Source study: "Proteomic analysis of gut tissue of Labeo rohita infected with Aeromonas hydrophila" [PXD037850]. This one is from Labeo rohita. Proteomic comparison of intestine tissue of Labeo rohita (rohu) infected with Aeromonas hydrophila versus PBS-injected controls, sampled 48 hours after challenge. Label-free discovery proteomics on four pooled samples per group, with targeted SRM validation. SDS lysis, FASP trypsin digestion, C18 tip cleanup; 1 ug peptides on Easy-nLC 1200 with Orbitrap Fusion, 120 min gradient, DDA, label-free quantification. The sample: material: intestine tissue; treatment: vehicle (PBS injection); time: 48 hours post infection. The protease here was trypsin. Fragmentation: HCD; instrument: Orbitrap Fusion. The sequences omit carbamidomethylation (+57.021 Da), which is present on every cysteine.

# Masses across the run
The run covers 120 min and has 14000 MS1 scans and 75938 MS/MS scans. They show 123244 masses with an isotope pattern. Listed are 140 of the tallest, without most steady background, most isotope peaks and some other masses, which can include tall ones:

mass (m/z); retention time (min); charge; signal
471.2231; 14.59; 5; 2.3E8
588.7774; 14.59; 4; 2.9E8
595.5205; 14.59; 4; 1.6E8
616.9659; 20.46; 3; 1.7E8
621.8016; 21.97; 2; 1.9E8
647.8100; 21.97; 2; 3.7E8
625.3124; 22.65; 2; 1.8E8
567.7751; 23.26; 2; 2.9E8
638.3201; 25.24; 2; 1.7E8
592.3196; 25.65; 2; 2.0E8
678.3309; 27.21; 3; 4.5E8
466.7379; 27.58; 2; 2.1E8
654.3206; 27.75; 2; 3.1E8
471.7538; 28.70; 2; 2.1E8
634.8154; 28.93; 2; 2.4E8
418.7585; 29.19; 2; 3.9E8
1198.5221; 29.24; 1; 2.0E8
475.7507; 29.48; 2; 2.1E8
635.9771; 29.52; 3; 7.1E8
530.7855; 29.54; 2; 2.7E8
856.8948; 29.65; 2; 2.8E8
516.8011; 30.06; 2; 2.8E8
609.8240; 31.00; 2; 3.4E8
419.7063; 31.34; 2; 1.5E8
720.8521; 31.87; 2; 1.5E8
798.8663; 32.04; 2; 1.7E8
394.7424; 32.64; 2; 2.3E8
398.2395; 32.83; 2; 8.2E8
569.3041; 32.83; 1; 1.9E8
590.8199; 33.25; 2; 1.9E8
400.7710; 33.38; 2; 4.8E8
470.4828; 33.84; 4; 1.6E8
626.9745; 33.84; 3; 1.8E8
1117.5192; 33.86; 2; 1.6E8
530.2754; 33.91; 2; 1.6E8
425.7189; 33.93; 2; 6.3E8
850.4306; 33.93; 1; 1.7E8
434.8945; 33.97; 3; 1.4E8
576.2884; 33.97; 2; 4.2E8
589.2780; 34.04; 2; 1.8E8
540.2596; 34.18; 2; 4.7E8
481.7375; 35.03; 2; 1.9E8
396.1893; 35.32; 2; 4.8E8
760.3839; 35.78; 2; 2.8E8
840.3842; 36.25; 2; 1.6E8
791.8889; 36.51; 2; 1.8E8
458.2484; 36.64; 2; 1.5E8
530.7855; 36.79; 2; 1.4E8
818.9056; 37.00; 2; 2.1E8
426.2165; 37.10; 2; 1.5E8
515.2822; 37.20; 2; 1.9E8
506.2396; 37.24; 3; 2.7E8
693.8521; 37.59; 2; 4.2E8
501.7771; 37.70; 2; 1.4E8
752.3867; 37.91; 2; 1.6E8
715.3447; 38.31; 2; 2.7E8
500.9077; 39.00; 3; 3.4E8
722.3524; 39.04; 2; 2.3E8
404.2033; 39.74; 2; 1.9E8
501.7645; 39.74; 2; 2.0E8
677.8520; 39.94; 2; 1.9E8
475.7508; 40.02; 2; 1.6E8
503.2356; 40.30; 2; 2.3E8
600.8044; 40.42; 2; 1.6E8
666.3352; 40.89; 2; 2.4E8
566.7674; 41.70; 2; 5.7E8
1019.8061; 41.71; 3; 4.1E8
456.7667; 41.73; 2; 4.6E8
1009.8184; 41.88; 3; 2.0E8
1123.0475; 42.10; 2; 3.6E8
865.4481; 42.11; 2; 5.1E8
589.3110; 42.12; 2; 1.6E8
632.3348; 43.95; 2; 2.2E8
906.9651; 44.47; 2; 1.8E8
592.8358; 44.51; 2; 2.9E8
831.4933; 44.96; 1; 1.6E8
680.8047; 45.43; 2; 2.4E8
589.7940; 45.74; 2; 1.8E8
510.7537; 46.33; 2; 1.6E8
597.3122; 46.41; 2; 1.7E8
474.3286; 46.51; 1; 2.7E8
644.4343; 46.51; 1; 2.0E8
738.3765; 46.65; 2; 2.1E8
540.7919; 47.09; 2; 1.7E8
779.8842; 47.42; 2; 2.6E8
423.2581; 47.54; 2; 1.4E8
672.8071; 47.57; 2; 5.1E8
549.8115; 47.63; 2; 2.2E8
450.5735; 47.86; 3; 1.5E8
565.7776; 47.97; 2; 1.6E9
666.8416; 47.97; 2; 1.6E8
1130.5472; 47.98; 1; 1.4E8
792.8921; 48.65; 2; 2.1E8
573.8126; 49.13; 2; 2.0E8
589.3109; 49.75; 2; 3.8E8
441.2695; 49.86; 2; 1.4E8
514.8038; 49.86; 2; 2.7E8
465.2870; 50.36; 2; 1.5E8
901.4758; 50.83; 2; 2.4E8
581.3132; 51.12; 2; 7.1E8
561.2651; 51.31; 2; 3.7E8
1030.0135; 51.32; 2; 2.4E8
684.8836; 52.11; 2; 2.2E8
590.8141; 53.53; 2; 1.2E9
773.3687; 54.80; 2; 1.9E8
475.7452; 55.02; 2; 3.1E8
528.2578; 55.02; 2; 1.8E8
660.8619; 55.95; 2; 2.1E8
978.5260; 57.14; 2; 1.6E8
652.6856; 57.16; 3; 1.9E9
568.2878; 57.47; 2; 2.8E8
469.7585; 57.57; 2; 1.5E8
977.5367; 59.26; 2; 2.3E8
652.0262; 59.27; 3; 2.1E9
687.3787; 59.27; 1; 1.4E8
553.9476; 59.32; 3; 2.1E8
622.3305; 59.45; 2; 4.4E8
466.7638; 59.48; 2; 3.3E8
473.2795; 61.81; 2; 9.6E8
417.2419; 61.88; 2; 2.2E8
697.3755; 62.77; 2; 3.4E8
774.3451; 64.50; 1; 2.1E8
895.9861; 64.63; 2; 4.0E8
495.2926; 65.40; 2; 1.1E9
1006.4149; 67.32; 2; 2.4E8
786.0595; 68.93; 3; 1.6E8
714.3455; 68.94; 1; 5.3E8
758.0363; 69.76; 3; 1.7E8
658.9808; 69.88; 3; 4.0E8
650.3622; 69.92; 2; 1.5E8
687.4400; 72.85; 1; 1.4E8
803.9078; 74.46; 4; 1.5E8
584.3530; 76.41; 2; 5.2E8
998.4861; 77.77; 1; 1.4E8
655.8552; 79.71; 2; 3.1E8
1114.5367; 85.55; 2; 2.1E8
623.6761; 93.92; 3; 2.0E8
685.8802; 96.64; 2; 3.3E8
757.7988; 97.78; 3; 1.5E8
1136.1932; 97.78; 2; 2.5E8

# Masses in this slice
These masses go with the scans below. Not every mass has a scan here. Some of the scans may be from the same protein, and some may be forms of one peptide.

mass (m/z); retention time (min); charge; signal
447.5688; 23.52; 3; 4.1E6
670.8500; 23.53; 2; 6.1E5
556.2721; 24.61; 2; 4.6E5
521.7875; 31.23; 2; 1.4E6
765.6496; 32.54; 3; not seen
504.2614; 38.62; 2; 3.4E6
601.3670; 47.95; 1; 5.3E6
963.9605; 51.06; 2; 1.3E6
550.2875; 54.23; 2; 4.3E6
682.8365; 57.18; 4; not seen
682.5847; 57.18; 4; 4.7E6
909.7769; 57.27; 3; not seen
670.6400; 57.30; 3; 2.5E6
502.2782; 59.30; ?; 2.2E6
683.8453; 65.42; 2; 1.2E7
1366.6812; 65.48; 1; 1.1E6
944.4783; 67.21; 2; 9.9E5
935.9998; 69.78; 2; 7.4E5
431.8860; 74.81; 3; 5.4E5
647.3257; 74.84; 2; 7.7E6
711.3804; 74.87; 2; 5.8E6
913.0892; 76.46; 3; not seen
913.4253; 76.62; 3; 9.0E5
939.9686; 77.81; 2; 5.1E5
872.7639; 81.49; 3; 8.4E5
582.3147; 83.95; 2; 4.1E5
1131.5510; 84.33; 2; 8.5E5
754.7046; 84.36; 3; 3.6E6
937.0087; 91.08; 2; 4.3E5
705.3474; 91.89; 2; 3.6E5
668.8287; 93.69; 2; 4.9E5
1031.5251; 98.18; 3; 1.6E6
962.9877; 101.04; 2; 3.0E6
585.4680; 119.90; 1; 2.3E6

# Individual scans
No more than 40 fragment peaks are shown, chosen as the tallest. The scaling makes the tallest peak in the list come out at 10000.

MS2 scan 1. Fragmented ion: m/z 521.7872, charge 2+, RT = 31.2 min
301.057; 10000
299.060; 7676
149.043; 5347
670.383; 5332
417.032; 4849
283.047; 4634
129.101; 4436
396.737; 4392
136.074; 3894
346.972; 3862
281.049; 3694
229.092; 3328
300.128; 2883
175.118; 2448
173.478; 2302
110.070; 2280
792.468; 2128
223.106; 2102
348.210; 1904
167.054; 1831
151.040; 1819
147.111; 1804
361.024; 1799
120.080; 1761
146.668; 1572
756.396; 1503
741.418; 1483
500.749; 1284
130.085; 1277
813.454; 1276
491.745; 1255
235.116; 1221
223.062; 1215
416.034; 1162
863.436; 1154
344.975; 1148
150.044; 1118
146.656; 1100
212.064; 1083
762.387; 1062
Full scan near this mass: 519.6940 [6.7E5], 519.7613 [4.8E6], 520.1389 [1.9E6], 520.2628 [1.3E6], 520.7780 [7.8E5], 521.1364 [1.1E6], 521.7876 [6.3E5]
Fragment matches:
147.111,y1 +K
348.210,y6^2+
792.468,y7 +P
396.737,y7^2+
129.101,y1-H2O
130.085,y1-NH3
223.106,a2
110.070,immonium H
136.074,immonium Y
Leading candidate: YSPHLLANK - very likely

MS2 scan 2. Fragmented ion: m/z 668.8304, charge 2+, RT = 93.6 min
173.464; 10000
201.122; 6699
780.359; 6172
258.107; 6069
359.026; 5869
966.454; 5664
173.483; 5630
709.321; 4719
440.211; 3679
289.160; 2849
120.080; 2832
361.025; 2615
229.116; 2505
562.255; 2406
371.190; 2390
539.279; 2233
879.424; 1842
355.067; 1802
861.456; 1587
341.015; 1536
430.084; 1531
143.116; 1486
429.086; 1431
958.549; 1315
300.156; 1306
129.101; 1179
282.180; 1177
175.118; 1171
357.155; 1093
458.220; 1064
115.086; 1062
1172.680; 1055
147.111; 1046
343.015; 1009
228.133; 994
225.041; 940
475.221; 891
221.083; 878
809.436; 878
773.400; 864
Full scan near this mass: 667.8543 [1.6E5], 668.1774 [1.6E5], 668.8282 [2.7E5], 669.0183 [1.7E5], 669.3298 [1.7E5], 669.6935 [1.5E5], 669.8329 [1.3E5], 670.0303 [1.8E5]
Fragment matches:
175.118,y1 +R
289.160,y2 +N
475.221,y4 +AD
562.255,y5 +S
709.321,y6 +F
780.359,y7 +A
879.424,y8 +V
440.211,y8^2+
966.454,y9 +S
258.107,b2 +[+43.0058]-DV
371.190,b3 +L
458.220,b4 +S
539.279,b5-H2O
201.122,internal LS
120.080,immonium F
Leading candidate: [+43.0058]-DVLSVAFSADNR - likely

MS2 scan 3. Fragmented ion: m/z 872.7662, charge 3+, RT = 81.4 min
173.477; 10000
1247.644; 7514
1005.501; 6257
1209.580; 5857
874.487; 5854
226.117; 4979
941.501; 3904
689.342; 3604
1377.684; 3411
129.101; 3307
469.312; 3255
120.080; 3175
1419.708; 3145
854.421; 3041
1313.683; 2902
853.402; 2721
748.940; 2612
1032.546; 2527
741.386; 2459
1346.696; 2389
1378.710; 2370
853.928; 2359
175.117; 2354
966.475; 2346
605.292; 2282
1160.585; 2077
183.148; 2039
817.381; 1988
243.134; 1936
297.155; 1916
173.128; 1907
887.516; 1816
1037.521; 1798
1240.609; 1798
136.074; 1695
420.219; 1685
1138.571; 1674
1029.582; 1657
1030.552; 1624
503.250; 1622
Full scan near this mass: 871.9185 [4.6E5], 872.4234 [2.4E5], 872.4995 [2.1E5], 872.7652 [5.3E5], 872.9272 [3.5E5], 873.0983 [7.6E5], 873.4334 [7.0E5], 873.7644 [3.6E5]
Fragment matches:
175.117,y1 +R
420.219,y4 +SAS
1005.501,y9
503.250,y9^2+
1377.684,y12 +PQF
689.342,y12^2+
853.402,b8
966.475,b9 +I
1037.521,b10 +A
1138.571,b11 +T
941.501,y9-CH4SO
1313.683,y12-CH4SO
120.080,immonium F
Leading candidate: GHSGWVTQIATTPQFPDM[+15.9949]ILSASR - very likely

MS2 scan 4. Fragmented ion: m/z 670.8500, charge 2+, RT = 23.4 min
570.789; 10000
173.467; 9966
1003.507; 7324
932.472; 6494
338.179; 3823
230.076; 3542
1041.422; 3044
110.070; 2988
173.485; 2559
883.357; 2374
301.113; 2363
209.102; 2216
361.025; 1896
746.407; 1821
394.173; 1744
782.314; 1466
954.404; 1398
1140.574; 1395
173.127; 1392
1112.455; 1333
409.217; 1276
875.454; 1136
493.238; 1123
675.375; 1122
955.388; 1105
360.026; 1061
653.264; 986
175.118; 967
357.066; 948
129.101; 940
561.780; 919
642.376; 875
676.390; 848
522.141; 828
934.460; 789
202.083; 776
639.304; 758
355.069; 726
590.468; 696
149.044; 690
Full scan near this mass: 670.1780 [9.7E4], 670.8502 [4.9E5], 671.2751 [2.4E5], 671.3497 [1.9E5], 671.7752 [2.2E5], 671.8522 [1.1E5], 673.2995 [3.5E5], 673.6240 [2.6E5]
Fragment matches:
175.118,y1 +R
675.375,y7
746.407,y8 +A
875.454,y9 +E
932.472,y10 +G
1003.507,y11 +A
1140.574,y12 +H
570.789,y12^2+
338.179,b3 +TVH
409.217,b4 +A
561.780,y12-H2O^2+
173.127,a2
209.102,internal HA
110.070,immonium H
Leading candidate: TVHAGEAGSASVVR - near certain
Probable co-eluting peptide: NDASATECVSCK [z=2] - b2 230.076, b3 301.113, y3 394.173, y4 493.238, y6 782.314, y7 883.357, y9 1041.422

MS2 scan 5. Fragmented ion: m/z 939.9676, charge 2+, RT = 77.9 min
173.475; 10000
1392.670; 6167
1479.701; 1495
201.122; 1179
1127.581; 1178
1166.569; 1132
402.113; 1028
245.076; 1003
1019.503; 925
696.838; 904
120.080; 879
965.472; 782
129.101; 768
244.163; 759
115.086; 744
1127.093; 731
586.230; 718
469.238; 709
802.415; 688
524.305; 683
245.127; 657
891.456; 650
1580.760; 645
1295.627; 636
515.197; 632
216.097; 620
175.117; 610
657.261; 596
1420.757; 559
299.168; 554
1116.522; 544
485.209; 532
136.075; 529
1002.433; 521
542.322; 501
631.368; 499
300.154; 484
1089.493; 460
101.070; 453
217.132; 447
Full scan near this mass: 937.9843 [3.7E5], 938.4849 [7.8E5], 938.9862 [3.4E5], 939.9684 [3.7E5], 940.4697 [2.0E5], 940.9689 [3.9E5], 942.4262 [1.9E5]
Fragment matches:
175.117,y1 +R
631.368,y5
891.456,y7 +EM
1019.503,y8 +Q
1166.569,y9 +F
1295.627,y10 +E
1392.670,y11 +P
696.838,y11^2+
1479.701,y12 +S
1580.760,y13 +T
299.168,b3 +LAN
469.238,b5-H2O
101.070,immonium Q
120.080,immonium F
Leading candidate: LANTSPEFQEMTLLER - near certain

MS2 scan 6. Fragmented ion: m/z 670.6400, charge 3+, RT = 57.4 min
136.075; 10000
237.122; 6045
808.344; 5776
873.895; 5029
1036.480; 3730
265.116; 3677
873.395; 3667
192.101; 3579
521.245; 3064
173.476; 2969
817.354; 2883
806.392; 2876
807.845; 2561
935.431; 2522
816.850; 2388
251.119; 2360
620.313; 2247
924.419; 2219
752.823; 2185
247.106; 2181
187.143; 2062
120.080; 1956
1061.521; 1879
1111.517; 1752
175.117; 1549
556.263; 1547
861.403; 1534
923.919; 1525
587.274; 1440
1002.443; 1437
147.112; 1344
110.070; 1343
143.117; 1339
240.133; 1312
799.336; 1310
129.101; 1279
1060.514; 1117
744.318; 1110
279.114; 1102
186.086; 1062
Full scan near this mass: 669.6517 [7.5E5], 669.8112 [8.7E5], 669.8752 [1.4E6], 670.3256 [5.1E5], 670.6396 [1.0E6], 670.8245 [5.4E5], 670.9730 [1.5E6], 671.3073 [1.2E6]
Fragment matches:
175.117,y1 +R
521.245,y4 +SCV
620.313,y5 +V
806.392,y6 +W
935.431,y7 +E
1036.480,y8 +T
587.274,y9^2+ +H
752.823,y12^2+ +DES
816.850,y13^2+ +Q
873.395,y14^2+ +I
923.919,y15^2+ +T
265.116,b2 +YT
807.845,y13-H2O^2+
808.344,y13-NH3^2+
247.106,b2-H2O
237.122,a2
110.070,immonium H
136.075,immonium Y
817.354,y13^2+ 13C
873.895,y14^2+ 13C
924.419,y15^2+ 13C
Leading candidate: YTIQDESHTEWVSCVR - near certain

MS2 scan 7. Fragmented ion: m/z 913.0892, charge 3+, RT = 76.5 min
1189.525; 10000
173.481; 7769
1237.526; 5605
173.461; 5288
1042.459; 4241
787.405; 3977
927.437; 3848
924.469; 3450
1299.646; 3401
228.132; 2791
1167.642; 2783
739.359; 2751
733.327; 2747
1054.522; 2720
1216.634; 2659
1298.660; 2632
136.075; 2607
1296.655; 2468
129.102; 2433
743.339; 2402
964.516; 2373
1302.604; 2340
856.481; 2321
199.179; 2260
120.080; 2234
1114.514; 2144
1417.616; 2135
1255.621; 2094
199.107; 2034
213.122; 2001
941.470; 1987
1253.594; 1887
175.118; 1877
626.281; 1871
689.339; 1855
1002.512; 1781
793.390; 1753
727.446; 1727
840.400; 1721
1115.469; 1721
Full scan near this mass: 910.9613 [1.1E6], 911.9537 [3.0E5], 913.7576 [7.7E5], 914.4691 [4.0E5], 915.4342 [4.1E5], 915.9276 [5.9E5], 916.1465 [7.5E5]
Fragment matches:
626.281,y5
739.359,y6 +L
840.400,y7 +T
927.437,y8 +S
1042.459,y9 +D
1189.525,y10 +F
1302.604,y11 +I
1237.526,b11
129.102,y1-H2O
1417.616,b13-H2O
120.080,immonium F
136.075,immonium Y
Leading candidate: DKANYSLNTDDPTIFDSTLNSDYK - very likely

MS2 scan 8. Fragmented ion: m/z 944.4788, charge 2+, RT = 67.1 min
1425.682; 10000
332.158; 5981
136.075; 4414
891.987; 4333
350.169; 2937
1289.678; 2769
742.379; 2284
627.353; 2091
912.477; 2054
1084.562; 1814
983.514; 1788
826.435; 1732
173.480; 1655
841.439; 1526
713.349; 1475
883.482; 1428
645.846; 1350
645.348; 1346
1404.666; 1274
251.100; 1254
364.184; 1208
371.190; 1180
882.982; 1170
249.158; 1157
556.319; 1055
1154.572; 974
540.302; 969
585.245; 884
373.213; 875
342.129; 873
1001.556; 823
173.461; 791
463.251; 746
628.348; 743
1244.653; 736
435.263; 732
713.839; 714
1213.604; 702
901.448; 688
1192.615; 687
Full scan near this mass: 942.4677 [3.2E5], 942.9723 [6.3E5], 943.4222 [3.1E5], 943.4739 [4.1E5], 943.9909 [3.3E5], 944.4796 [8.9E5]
Fragment matches:
556.319,y6
627.353,y7 +A
742.379,y8 +D
841.439,y9 +V
912.477,y10 +A
983.514,y11 +A
1084.562,y12 +T
1213.604,y13 +E
1425.682,y15 +PD
713.349,y15^2+
350.169,b3 +VSY
463.251,b4 +I
332.158,b3-H2O
251.100,internal SY
342.129,internal PDE
364.184,internal SYI
585.245,internal PDETAA
136.075,immonium Y
Leading candidate: VSYIPDETAAVDAPAVGGR - near certain

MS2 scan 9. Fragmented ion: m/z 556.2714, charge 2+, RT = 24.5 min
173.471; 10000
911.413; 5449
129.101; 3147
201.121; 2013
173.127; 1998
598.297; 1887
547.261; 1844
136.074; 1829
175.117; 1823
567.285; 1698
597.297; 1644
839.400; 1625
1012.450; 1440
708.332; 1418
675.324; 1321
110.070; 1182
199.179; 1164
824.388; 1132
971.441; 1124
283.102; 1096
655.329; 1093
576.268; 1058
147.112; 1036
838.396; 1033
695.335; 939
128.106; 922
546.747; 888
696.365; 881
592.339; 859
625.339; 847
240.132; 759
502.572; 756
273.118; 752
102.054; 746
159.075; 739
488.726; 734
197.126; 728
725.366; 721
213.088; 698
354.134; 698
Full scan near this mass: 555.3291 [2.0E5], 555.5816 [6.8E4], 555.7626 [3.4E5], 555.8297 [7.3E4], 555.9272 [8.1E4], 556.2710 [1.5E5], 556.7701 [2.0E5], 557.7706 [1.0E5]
Fragment matches:
175.117,y1 +R
567.285,y5
695.335,y6 +Q
824.388,y7 +E
911.413,y8 +S
1012.450,y9 +T
201.121,b2 +VT
173.127,a2
547.261,p-H2O^2+
273.118,internal QSG
102.054,immonium E
Leading candidate: VTSEQSGTFR - near certain

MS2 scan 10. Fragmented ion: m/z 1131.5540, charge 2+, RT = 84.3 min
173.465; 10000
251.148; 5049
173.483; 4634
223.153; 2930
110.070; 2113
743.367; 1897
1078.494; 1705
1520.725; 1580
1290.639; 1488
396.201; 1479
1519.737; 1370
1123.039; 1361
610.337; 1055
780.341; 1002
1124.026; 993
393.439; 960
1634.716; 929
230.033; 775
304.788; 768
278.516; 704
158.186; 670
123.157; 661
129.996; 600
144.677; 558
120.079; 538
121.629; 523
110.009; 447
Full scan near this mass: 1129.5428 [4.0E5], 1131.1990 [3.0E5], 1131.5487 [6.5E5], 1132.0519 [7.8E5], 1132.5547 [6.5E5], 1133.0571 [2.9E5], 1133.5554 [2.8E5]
Fragment matches:
780.341,y6
1078.494,y9 +NAL
1290.639,y11 +VI
1519.737,y14 +GGD
1634.716,y15 +D
251.148,b2 +HL
743.367,b6
396.201,b3-H2O
610.337,b5-H2O
223.153,a2
1123.039,p-NH3^2+
110.070,immonium H
120.079,immonium F
Leading candidate: HLYTLDGGDVINALCFSPNR - very likely

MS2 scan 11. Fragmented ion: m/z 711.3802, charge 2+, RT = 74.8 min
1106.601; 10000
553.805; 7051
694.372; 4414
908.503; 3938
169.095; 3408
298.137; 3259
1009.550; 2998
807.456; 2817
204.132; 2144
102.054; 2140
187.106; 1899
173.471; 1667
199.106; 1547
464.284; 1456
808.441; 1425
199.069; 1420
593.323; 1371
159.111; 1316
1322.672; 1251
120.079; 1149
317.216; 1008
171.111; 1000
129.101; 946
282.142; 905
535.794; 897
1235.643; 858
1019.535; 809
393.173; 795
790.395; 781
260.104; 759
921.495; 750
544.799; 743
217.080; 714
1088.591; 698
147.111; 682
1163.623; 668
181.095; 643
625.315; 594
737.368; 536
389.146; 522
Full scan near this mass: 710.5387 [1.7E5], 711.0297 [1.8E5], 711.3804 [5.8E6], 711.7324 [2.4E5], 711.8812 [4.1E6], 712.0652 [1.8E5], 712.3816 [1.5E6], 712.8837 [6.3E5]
Fragment matches:
147.111,y1 +K
204.132,y2 +G
317.216,y3 +L
464.284,y4 +F
593.323,y5 +E
694.372,y6 +T
807.456,y7 +L
908.503,y8 +T
1009.550,y9 +T
1106.601,y10 +P
553.805,y10^2+
1235.643,y11 +E
1322.672,y12 +S
187.106,b2 +VS
129.101,y1-H2O
1088.591,y10-H2O
544.799,y10-H2O^2+
169.095,b2-H2O
298.137,b3-H2O
159.111,a2
171.111,internal LG
181.095,internal PT-H2O
199.069,internal SE-H2O
199.106,internal PT
217.080,internal SE
102.054,immonium E
120.079,immonium F
Leading candidate: VSEPTTLTEFLGK - near certain

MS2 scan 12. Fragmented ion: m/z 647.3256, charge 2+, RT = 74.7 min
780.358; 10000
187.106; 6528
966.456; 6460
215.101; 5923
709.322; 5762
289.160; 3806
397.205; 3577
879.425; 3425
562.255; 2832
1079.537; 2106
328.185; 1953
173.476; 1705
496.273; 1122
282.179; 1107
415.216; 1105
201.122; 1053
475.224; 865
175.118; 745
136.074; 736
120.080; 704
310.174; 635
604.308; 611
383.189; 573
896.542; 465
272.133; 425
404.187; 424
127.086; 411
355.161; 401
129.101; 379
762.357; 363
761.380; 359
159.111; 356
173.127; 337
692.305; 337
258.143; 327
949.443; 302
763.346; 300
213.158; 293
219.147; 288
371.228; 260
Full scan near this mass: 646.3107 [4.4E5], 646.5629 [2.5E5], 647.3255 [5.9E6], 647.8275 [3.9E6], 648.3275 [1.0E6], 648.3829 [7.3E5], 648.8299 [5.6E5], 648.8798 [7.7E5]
Fragment matches:
175.118,y1 +R
289.160,y2 +N
404.187,y3 +D
475.224,y4 +A
562.255,y5 +S
709.322,y6 +F
355.161,y6^2+
780.358,y7 +A
879.425,y8 +V
966.456,y9 +S
1079.537,y10 +L
215.101,b2 +DV
328.185,b3 +L
415.216,b4 +S
272.133,y2-NH3
310.174,b3-H2O
397.205,b4-H2O
496.273,b5-H2O
187.106,a2
173.127,internal LS-CO
201.122,internal LS
213.158,internal VL
258.143,internal SVA
371.228,internal LSVA
120.080,immonium F
Leading candidate: DVLSVAFSADNR - near certain

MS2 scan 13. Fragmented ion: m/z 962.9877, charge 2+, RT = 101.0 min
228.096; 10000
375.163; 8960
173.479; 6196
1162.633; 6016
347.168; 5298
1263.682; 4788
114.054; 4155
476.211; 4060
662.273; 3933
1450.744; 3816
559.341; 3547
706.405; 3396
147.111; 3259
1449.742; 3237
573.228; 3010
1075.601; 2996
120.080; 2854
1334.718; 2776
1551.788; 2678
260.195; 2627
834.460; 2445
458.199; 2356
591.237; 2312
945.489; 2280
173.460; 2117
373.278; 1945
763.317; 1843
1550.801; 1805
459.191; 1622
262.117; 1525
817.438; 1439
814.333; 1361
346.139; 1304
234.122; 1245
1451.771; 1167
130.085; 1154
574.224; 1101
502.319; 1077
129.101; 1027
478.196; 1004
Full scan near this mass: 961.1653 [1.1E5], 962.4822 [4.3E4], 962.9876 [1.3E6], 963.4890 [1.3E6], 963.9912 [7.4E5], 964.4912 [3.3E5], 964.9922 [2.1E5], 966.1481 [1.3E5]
Fragment matches:
147.111,y1 +K
260.195,y2 +L
373.278,y3 +L
502.319,y4 +E
559.341,y5 +G
706.405,y6 +F
834.460,y7 +Q
1075.601,y9 +LQ
1162.633,y10 +S
1263.682,y11 +T
1334.718,y12 +A
1449.742,y13 +D
1550.801,y14 +T
114.054,b1 +[+42.0106]-A
228.096,b2 +N
375.163,b3 +F
476.211,b4 +T
591.237,b5 +D
662.273,b6 +A
763.317,b7 +T
129.101,y1-H2O
130.085,y1-NH3
817.438,y7-NH3
945.489,y8-NH3
458.199,b4-H2O
573.228,b5-H2O
347.168,a3
234.122,internal NF-CO
262.117,internal NF
120.080,immonium F
1450.744,y13 13C
Leading candidate: [+42.0106]-ANFTDATSLQQFGELLK - near certain

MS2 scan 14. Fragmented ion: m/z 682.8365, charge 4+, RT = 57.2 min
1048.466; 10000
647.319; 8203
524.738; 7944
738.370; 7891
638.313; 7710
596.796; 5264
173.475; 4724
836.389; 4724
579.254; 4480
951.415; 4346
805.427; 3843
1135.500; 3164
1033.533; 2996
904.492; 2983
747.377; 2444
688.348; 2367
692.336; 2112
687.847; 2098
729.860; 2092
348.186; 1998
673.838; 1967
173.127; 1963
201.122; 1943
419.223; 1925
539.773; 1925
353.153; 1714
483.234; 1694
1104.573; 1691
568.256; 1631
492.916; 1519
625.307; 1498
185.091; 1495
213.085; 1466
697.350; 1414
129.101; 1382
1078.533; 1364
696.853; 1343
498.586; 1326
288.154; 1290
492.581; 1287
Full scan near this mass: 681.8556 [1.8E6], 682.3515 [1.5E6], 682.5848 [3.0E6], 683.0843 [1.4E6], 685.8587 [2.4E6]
Fragment matches:
348.186,y4
419.223,y5 +A
579.254,y6 +C
692.336,y7 +L
836.389,y9 +GS
951.415,y10 +D
1048.466,y11 +P
524.738,y11^2+
1135.500,y12 +S
568.256,y12^2+
353.153,b3 +TNH
483.234,b9^2+
1078.533,b10 +L
539.773,b10^2+
596.796,b11^2+ +N
647.319,b12^2+ +T
696.853,b13^2+ +V
747.377,b14^2+ +T
498.586,b14^3+
129.101,y1-H2O
638.313,b12-H2O^2+
687.847,b13-H2O^2+
738.370,b14-H2O^2+
173.127,internal TV-CO
185.091,internal SP
201.122,internal TV
213.085,internal PD
288.154,internal TVS
688.348,b13-H2O^2+ 13C
697.350,b13^2+ 13C
Leading candidate: TNHIGHTGFLNTVTVSPDGSLCASGGK as its M+1 isotope - near certain

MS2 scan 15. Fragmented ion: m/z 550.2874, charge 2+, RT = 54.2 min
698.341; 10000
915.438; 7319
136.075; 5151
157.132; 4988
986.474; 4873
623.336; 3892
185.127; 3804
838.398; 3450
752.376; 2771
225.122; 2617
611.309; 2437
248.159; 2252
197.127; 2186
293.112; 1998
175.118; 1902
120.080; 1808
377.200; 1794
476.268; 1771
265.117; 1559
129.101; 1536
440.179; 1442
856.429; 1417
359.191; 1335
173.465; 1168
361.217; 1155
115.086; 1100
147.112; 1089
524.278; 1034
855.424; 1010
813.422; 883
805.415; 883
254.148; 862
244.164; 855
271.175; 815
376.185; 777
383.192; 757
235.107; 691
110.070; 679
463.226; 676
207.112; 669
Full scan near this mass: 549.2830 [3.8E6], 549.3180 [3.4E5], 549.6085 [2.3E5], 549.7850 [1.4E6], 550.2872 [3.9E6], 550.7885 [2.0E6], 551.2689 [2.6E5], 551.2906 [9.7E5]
Fragment matches:
147.112,y1 +K
248.159,y2 +T
377.200,y3 +E
476.268,y4 +V
623.336,y5 +F
752.376,y6 +E
915.438,y7 +Y
986.474,y8 +A
185.127,b2 +IA
129.101,y1-H2O
359.191,y3-H2O
157.132,a2
207.112,internal AY-CO
235.107,internal AY
265.117,internal YE-CO
293.112,internal YE
376.185,internal EFV
440.179,internal YEF
120.080,immonium F
136.075,immonium Y
Leading candidate: IAYEFVETK - near certain

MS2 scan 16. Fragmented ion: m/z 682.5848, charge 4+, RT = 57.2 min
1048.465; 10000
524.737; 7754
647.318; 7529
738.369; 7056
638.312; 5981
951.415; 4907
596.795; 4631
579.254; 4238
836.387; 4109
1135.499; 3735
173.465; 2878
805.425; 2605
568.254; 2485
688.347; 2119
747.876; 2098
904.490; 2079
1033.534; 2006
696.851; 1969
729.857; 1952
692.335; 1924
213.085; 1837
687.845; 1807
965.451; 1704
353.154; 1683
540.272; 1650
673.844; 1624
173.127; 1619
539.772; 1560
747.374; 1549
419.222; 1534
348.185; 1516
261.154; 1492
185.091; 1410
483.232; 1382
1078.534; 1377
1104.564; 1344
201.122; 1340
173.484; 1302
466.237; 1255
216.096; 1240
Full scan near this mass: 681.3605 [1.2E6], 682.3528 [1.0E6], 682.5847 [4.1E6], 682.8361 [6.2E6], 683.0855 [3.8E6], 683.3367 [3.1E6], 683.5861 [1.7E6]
Fragment matches:
261.154,y3 +GGK
348.185,y4 +S
419.222,y5 +A
579.254,y6 +C
692.335,y7 +L
836.387,y9 +GS
951.415,y10 +D
1048.465,y11 +P
524.737,y11^2+
1135.499,y12 +S
568.254,y12^2+
216.096,b2 +TN
353.154,b3 +H
466.237,b4 +I
965.451,b9
483.232,b9^2+
1078.534,b10 +L
539.772,b10^2+
596.795,b11^2+ +N
647.318,b12^2+ +T
696.851,b13^2+ +V
747.374,b14^2+ +T
638.312,b12-H2O^2+
687.845,b13-H2O^2+
738.369,b14-H2O^2+
173.127,internal TV-CO
185.091,internal SP
201.122,internal TV
213.085,internal PD
540.272,b10^2+ 13C
688.347,b13-H2O^2+ 13C
747.876,b14^2+ 13C
Leading candidate: TNHIGHTGFLNTVTVSPDGSLCASGGK - near certain

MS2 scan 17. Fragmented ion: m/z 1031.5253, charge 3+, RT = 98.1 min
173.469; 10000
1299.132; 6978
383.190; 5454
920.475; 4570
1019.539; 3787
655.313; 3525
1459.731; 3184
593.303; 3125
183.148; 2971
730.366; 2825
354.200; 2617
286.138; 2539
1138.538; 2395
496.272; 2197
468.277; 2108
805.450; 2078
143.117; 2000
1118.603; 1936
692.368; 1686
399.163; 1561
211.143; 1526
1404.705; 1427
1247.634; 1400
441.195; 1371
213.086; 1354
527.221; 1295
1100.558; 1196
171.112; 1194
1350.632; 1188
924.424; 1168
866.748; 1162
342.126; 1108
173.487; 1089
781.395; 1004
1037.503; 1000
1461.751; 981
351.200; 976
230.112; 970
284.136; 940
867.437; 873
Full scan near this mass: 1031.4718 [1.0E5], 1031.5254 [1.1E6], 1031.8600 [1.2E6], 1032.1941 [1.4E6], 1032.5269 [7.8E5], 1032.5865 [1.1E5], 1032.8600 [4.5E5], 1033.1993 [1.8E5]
Fragment matches:
351.200,y3 +GFK
593.303,y5 +NQ
692.368,y6 +V
805.450,y7 +L
920.475,y8 +D
1019.539,y9 +V
1118.603,y10 +V
1459.731,y13 +PDE
730.366,y13^2+
1299.132,y23^2+
171.112,b2 +GL
286.138,b3 +D
383.190,b4 +P
496.272,b5 +L
1247.634,b11
1037.503,b19^2+
143.117,a2
468.277,a5
183.148,internal PL-CO
211.143,internal PL
213.086,internal DP
284.136,internal PW
342.126,internal PDE
399.163,internal PWD
441.195,internal PDEV
527.221,internal PWDQ
655.313,internal PWDQK
Leading candidate: GLDPLPWDQKPGDITPDEVVDLVNQGFK - very likely

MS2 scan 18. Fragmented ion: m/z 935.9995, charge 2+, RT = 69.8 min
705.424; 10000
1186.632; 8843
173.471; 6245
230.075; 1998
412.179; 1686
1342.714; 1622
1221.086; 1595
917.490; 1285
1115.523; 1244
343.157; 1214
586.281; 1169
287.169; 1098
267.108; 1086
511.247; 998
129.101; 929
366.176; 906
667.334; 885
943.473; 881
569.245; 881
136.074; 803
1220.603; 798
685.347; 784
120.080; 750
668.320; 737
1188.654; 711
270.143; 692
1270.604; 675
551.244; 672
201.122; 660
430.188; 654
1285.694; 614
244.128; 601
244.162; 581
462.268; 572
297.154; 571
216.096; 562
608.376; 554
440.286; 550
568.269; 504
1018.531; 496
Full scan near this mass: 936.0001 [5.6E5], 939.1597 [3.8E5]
Fragment matches:
244.162,y2 +PK
440.286,y4 +PV
608.376,y6 +PA
705.424,y7 +P
917.490,y9 +PD
1018.531,y10 +T
1186.632,y12 +PA
1285.694,y13 +V
1342.714,y14 +G
230.075,b2 +DN
343.157,b3 +L
430.188,b4 +S
586.281,b6 +VG
685.347,b7 +V
129.101,y1-H2O
412.179,b4-H2O
511.247,b5-H2O
568.269,b6-H2O
569.245,b6-NH3
667.334,b7-H2O
668.320,b7-NH3
201.122,internal LS
244.128,internal SVG
270.143,internal PAT
462.268,internal PPAPV
Leading candidate: DNLSVGVPATPDPPAPVPK - near certain

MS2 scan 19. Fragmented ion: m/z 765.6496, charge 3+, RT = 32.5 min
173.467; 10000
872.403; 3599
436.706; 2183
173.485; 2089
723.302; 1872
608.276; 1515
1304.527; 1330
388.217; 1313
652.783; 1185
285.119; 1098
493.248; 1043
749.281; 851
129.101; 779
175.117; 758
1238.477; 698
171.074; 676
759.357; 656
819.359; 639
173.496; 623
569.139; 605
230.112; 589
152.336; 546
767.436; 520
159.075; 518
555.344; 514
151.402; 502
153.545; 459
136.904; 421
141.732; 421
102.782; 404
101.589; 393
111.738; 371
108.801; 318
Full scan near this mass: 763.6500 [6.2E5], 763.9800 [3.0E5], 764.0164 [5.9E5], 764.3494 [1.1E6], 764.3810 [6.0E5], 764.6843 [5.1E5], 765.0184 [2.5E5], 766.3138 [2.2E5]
Fragment matches: no ion series assigned
Leading candidate: not identified

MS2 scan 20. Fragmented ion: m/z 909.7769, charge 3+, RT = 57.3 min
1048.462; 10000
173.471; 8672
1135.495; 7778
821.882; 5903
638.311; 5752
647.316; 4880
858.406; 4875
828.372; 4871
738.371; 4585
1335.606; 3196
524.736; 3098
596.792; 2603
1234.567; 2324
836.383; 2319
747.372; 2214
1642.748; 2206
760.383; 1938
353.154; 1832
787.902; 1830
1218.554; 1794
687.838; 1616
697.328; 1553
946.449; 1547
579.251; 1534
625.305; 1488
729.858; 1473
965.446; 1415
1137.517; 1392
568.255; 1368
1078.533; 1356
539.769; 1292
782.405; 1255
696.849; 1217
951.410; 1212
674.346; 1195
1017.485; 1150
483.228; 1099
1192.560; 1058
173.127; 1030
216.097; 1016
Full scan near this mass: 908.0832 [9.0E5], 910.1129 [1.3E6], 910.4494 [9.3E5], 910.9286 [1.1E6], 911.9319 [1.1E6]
The same neutral mass as scan 16, in a different charge state and at about the same time. Shared peaks include scan 16's b14^2+, y6, y9, y10, y11, y11^2+, y12 and y12^2+.
Fragment matches:
579.251,y6
836.383,y9 +GSL
951.410,y10 +D
1048.462,y11 +P
524.736,y11^2+
1135.495,y12 +S
568.255,y12^2+
1234.567,y13 +V
1335.606,y14 +T
216.097,b2 +TN
353.154,b3 +H
965.446,b9
483.228,b9^2+
1078.533,b10 +L
539.769,b10^2+
596.792,b11^2+ +N
647.316,b12^2+ +T
696.849,b13^2+ +V
747.372,b14^2+ +T
946.449,y19-H2O^2+
638.311,b12-H2O^2+
687.838,b13-H2O^2+
738.371,b14-H2O^2+
787.902,b15-H2O^2+
Leading candidate: TNHIGHTGFLNTVTVSPDGSLCASGGK - near certain

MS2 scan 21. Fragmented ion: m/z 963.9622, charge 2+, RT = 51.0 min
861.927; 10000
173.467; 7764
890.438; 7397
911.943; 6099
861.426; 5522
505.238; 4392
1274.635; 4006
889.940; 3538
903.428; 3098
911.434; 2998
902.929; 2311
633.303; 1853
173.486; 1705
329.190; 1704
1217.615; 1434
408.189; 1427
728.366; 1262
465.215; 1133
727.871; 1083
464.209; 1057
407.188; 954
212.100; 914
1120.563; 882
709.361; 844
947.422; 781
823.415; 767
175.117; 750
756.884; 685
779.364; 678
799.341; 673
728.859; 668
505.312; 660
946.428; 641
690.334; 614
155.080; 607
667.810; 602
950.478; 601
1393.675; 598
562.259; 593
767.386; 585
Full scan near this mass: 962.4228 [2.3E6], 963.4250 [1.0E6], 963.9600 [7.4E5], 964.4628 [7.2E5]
Fragment matches: no ion series assigned
Leading candidate: unidentified

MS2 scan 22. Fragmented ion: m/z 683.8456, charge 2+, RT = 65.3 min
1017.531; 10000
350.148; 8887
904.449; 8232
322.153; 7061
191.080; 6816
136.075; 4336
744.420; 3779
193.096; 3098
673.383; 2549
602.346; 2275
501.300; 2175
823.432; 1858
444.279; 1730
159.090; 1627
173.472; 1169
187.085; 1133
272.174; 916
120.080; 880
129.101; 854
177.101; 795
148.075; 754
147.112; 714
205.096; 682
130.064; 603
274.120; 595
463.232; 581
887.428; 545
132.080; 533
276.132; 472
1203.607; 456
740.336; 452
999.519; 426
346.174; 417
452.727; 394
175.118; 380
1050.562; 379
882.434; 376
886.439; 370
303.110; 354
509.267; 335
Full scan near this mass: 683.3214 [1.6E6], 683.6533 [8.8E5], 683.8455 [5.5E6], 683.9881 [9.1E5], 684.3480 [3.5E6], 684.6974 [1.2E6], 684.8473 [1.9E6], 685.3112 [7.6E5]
Fragment matches:
147.112,y1 +K
444.279,y4 +PSI
501.300,y5 +G
602.346,y6 +T
673.383,y7 +A
744.420,y8 +A
904.449,y9 +C
452.727,y9^2+
1017.531,y10 +L
509.267,y10^2+
1203.607,y11 +W
350.148,b2 +YW
463.232,b3 +L
129.101,y1-H2O
886.439,y9-H2O
887.428,y9-NH3
999.519,y10-H2O
322.153,a2
274.120,internal LC
303.110,internal CAA
136.075,immonium Y
159.090,immonium W
Leading candidate: YWLCAATGPSIK - near certain

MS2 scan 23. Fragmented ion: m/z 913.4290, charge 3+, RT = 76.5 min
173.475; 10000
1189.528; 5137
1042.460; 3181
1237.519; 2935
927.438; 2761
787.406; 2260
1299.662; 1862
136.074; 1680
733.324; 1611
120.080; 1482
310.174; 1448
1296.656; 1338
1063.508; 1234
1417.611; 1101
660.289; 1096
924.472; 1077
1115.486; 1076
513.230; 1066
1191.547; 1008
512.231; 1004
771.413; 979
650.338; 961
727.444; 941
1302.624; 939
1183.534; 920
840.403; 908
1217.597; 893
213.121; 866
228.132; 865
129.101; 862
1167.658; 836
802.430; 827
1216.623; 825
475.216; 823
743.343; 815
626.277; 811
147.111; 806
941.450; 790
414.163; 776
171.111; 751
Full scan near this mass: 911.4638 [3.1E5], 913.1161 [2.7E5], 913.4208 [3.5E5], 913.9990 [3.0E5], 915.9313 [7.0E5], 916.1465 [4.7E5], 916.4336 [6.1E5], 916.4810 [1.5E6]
Fragment matches:
147.111,y1 +K
310.174,y2 +Y
512.231,y4 +SD
626.277,y5 +N
840.403,y7 +TL
927.438,y8 +S
1042.460,y9 +D
1189.528,y10 +F
1302.624,y11 +I
1237.519,b11
129.101,y1-H2O
513.230,y9-NH3^2+
1417.611,b13-H2O
228.132,internal LN
120.080,immonium F
136.074,immonium Y
Leading candidate: DKANYSLNTDDPTIFDSTLNSDYK as its M+1 isotope - very likely

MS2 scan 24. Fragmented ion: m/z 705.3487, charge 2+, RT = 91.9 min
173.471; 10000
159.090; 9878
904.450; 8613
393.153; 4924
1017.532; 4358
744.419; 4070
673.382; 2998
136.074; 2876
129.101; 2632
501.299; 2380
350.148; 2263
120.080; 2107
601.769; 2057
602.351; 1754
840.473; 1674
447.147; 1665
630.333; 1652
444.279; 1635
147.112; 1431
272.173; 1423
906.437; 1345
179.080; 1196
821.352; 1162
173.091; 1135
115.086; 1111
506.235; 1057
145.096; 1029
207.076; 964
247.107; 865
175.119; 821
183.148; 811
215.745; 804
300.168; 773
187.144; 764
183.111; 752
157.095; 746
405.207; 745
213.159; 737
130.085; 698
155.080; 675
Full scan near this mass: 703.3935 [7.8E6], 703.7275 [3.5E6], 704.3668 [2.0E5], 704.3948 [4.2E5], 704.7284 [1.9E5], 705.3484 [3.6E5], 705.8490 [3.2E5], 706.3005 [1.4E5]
Against scan 22, the neutral mass is about 43.01 Da heavier. The peaks in common include that scan's y1, y4, y5, y6, y7, y8, y9 and y10. Shifted by that mass: that scan's b2 to 393.153, b3 to 506.235.
Fragment matches:
147.112,y1 +K
444.279,y4 +PSI
501.299,y5 +G
602.351,y6 +T
673.382,y7 +A
744.419,y8 +A
904.450,y9 +C
1017.532,y10 +L
207.076,b1 +[+43.0058]-Y
393.153,b2 +W
506.235,b3 +L
129.101,y1-H2O
130.085,y1-NH3
179.080,a1
145.096,internal AT-CO
155.080,internal GP
173.091,internal AT
272.173,internal WL-CO
300.168,internal WL
136.074,immonium Y
159.090,immonium W
Leading candidate: [+43.0058]-YWLCAATGPSIK - very likely

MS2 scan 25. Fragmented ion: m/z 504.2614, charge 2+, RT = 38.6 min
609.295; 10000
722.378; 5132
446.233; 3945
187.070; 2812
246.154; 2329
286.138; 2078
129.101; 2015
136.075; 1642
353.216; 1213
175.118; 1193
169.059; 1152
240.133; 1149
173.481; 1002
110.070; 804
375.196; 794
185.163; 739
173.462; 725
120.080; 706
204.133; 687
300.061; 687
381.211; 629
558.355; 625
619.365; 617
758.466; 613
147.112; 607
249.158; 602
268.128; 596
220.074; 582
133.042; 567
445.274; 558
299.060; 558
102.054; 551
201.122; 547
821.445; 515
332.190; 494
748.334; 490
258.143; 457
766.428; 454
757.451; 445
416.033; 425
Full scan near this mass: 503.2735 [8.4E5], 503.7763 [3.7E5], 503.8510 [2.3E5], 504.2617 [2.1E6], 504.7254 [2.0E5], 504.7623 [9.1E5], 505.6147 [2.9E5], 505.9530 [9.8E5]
Fragment matches:
175.118,y1 +R
246.154,y2 +A
375.196,y3 +E
446.233,y4 +A
609.295,y5 +Y
722.378,y6 +I
821.445,y7 +V
187.070,b2 +EG
286.138,b3 +V
169.059,b2-H2O
268.128,b3-H2O
381.211,b4-H2O
102.054,a1
258.143,a3
136.075,immonium Y
Leading candidate: EGVIYAEAR - near certain
Probable co-eluting peptide: CSSILIQGK [z=2] - y1 147.112, y2 204.133, y3 332.190, y4 445.274, y5 558.355, y7 758.466

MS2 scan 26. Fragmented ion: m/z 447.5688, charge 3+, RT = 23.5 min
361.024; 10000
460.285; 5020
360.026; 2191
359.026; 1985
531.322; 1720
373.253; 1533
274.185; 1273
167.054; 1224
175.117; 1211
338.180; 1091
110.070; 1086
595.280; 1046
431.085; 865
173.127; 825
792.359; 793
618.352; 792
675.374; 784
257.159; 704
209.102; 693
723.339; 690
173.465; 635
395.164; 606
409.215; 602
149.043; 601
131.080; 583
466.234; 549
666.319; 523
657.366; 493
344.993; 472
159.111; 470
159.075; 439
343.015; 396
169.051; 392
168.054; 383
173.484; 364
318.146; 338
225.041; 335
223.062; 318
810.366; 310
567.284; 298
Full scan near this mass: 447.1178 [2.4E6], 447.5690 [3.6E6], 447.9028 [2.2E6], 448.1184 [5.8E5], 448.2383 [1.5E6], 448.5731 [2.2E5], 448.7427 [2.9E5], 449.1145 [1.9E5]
The same neutral mass as scan 4, at another charge and at about the same time. The peaks in common include scan 4's b3, b4, y1 and y7.
Fragment matches:
175.117,y1 +R
274.185,y2 +V
373.253,y3 +V
460.285,y4 +S
531.322,y5 +A
618.352,y6 +S
675.374,y7 +G
338.180,b3 +TVH
409.215,b4 +A
466.234,b5 +G
595.280,b6 +E
666.319,b7 +A
723.339,b8 +G
810.366,b9 +S
257.159,y2-NH3
657.366,y7-H2O
792.359,b9-H2O
173.127,a2
567.284,a6
131.080,internal SA-CO
159.075,internal SA
209.102,internal HA
395.164,internal HAGE
110.070,immonium H
Leading candidate: TVHAGEAGSASVVR - near certain

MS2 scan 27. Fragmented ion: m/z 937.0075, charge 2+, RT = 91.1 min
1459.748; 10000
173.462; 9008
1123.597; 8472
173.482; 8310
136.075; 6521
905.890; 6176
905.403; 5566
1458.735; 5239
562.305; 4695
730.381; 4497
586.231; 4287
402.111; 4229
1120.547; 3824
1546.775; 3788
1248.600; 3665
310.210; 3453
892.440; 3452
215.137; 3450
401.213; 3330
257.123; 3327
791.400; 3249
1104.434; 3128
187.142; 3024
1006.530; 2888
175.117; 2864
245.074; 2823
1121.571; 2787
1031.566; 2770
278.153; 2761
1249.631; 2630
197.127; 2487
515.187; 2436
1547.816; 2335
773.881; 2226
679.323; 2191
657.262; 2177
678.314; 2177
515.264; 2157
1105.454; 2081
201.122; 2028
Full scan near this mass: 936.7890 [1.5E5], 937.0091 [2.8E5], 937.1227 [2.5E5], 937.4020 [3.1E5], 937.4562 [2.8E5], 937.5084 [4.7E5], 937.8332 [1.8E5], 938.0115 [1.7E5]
Fragment matches:
175.117,y1 +R
401.213,y3 +PE
515.264,y4 +N
678.314,y5 +Y
791.400,y6 +L
892.440,y7 +T
1120.547,y9 +DL
1248.600,y10 +Q
1458.735,y12 +PL
215.137,b2 +IT
197.127,b2-H2O
310.210,b3-H2O
187.142,a2
136.075,immonium Y
Leading candidate: ITISPLQDLTLYNPER - near certain

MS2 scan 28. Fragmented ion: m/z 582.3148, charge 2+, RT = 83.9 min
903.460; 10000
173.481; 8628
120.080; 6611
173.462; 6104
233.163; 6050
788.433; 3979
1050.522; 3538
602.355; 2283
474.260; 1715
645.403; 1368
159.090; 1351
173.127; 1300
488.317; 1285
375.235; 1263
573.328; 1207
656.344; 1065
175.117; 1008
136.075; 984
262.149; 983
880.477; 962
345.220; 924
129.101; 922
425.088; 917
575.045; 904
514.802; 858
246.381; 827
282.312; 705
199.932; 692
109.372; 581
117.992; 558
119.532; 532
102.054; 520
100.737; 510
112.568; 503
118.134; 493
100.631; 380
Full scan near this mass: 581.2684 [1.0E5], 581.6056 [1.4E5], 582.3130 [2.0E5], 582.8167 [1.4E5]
Fragment matches:
175.117,y1 +R
262.149,y2 +S
375.235,y3 +I
488.317,y4 +I
602.355,y5 +N
788.433,y6 +W
903.460,y7 +D
1050.522,y8 +F
233.163,a2
120.080,immonium F
159.090,immonium W
Leading candidate: IFDWNIISR - near certain

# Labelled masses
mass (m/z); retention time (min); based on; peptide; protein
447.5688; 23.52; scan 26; TVHAGEAGSASVVR; Adenosine deaminase (A0ABQ8LG94)
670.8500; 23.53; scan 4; TVHAGEAGSASVVR; Adenosine deaminase (A0ABQ8LG94)
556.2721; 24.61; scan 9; VTSEQSGTFR; Phosphatidylinositide phosphatase SAC1-B (A0A498MGP6)
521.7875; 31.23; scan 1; YSPHLLANK; Adenosine deaminase (A0ABQ8LG94)
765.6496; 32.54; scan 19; unknown; -
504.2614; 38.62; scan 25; EGVIYAEAR; Adenosine deaminase (A0ABQ8LG94)
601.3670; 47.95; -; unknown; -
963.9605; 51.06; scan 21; unknown; -
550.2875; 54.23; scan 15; IAYEFVETK; Adenosine deaminase (A0ABQ8LG94)
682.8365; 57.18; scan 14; TNHIGHTGFLNTVTVSPDGSLCASGGK as its M+1 isotope; Small ribosomal subunit protein RACK1 (A0A498M5K9)
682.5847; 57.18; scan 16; TNHIGHTGFLNTVTVSPDGSLCASGGK; Small ribosomal subunit protein RACK1 (A0A498M5K9)
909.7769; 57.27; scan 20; TNHIGHTGFLNTVTVSPDGSLCASGGK; Small ribosomal subunit protein RACK1 (A0A498M5K9)
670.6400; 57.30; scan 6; YTIQDESHTEWVSCVR; Small ribosomal subunit protein RACK1 (A0A498M5K9)
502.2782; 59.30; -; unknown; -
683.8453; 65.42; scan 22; YWLCAATGPSIK; Small ribosomal subunit protein RACK1 (A0A498M5K9)
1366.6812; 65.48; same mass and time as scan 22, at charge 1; YWLCAATGPSIK; Small ribosomal subunit protein RACK1 (A0A498M5K9)
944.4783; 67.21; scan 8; VSYIPDETAAVDAPAVGGR; Insulin-like growth factor 2 mRNA-binding 3 isoform X2 (A0A498NAX1)
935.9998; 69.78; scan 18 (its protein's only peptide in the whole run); DNLSVGVPATPDPPAPVPK; Hematological and neurological expressed 1 (A0A498M580) (rests on one peptide)
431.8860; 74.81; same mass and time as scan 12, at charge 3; DVLSVAFSADNR; Small ribosomal subunit protein RACK1 (A0A498M5K9)
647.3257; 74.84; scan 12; DVLSVAFSADNR; Small ribosomal subunit protein RACK1 (A0A498M5K9)
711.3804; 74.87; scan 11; VSEPTTLTEFLGK; Adenosine deaminase (A0ABQ8LG94)
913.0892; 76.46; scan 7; DKANYSLNTDDPTIFDSTLNSDYK; Adenosine deaminase (A0ABQ8LG94)
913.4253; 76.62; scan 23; DKANYSLNTDDPTIFDSTLNSDYK as its M+1 isotope; Adenosine deaminase (A0ABQ8LG94)
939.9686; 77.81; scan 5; LANTSPEFQEMTLLER; a variant or close relative of Phosphatidylinositide phosphatase SAC1-B (A0A498MGP6)
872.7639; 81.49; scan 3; GHSGWVTQIATTPQFPDM[+15.9949]ILSASR; a variant or close relative of Small ribosomal subunit protein RACK1 (A0A498M5K9)
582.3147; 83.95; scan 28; IFDWNIISR; a variant or close relative of Phosphatidylinositide phosphatase SAC1-B (A0A498MGP6)
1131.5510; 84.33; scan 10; HLYTLDGGDVINALCFSPNR; Small ribosomal subunit protein RACK1 (A0A498M5K9)
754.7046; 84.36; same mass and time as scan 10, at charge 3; HLYTLDGGDVINALCFSPNR; Small ribosomal subunit protein RACK1 (A0A498M5K9)
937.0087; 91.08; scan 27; ITISPLQDLTLYNPER; Insulin-like growth factor 2 mRNA-binding 3 isoform X2 (A0A498NAX1)
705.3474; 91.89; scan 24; [+43.0058]-YWLCAATGPSIK; Small ribosomal subunit protein RACK1 (A0A498M5K9)
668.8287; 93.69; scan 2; [+43.0058]-DVLSVAFSADNR (uncertain); Small ribosomal subunit protein RACK1 (A0A498M5K9), if the peptide is right
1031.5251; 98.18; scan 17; GLDPLPWDQKPGDITPDEVVDLVNQGFK; Adenosine deaminase (A0ABQ8LG94)
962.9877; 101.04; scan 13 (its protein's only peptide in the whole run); [+42.0106]-ANFTDATSLQQFGELLK; Glutaredoxin 3 (A0ABQ8M7V2) (rests on one peptide)
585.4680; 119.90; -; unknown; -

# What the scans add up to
- Scans 1, 4, 7, 11, 15, 17, 23, 25 and 26: 7 peptides of Adenosine deaminase (H4Q32_015717, A0ABQ8LG94). These scans cover residues 52-64, 82-90, 93-138, 211-224 and 268-291 of its 341 residues.
- Scans 3, 6, 10, 12, 14, 16, 20, 22 and 24: 6 peptides of Small ribosomal subunit protein RACK1 (ROHU_015110, A0A498M5K9) or of its close relatives. Scan 2 may belong here too.
- Scans 5, 9 and 28: 3 peptides of Phosphatidylinositide phosphatase SAC1-B (ROHU_025120, A0A498MGP6) or of its close relatives.
- Scans 8 and 27: 2 peptides of Insulin-like growth factor 2 mRNA-binding 3 isoform X2 (ROHU_020824, A0A498NAX1). These scans cover residues 126-144 and 284-299 of its 512 residues.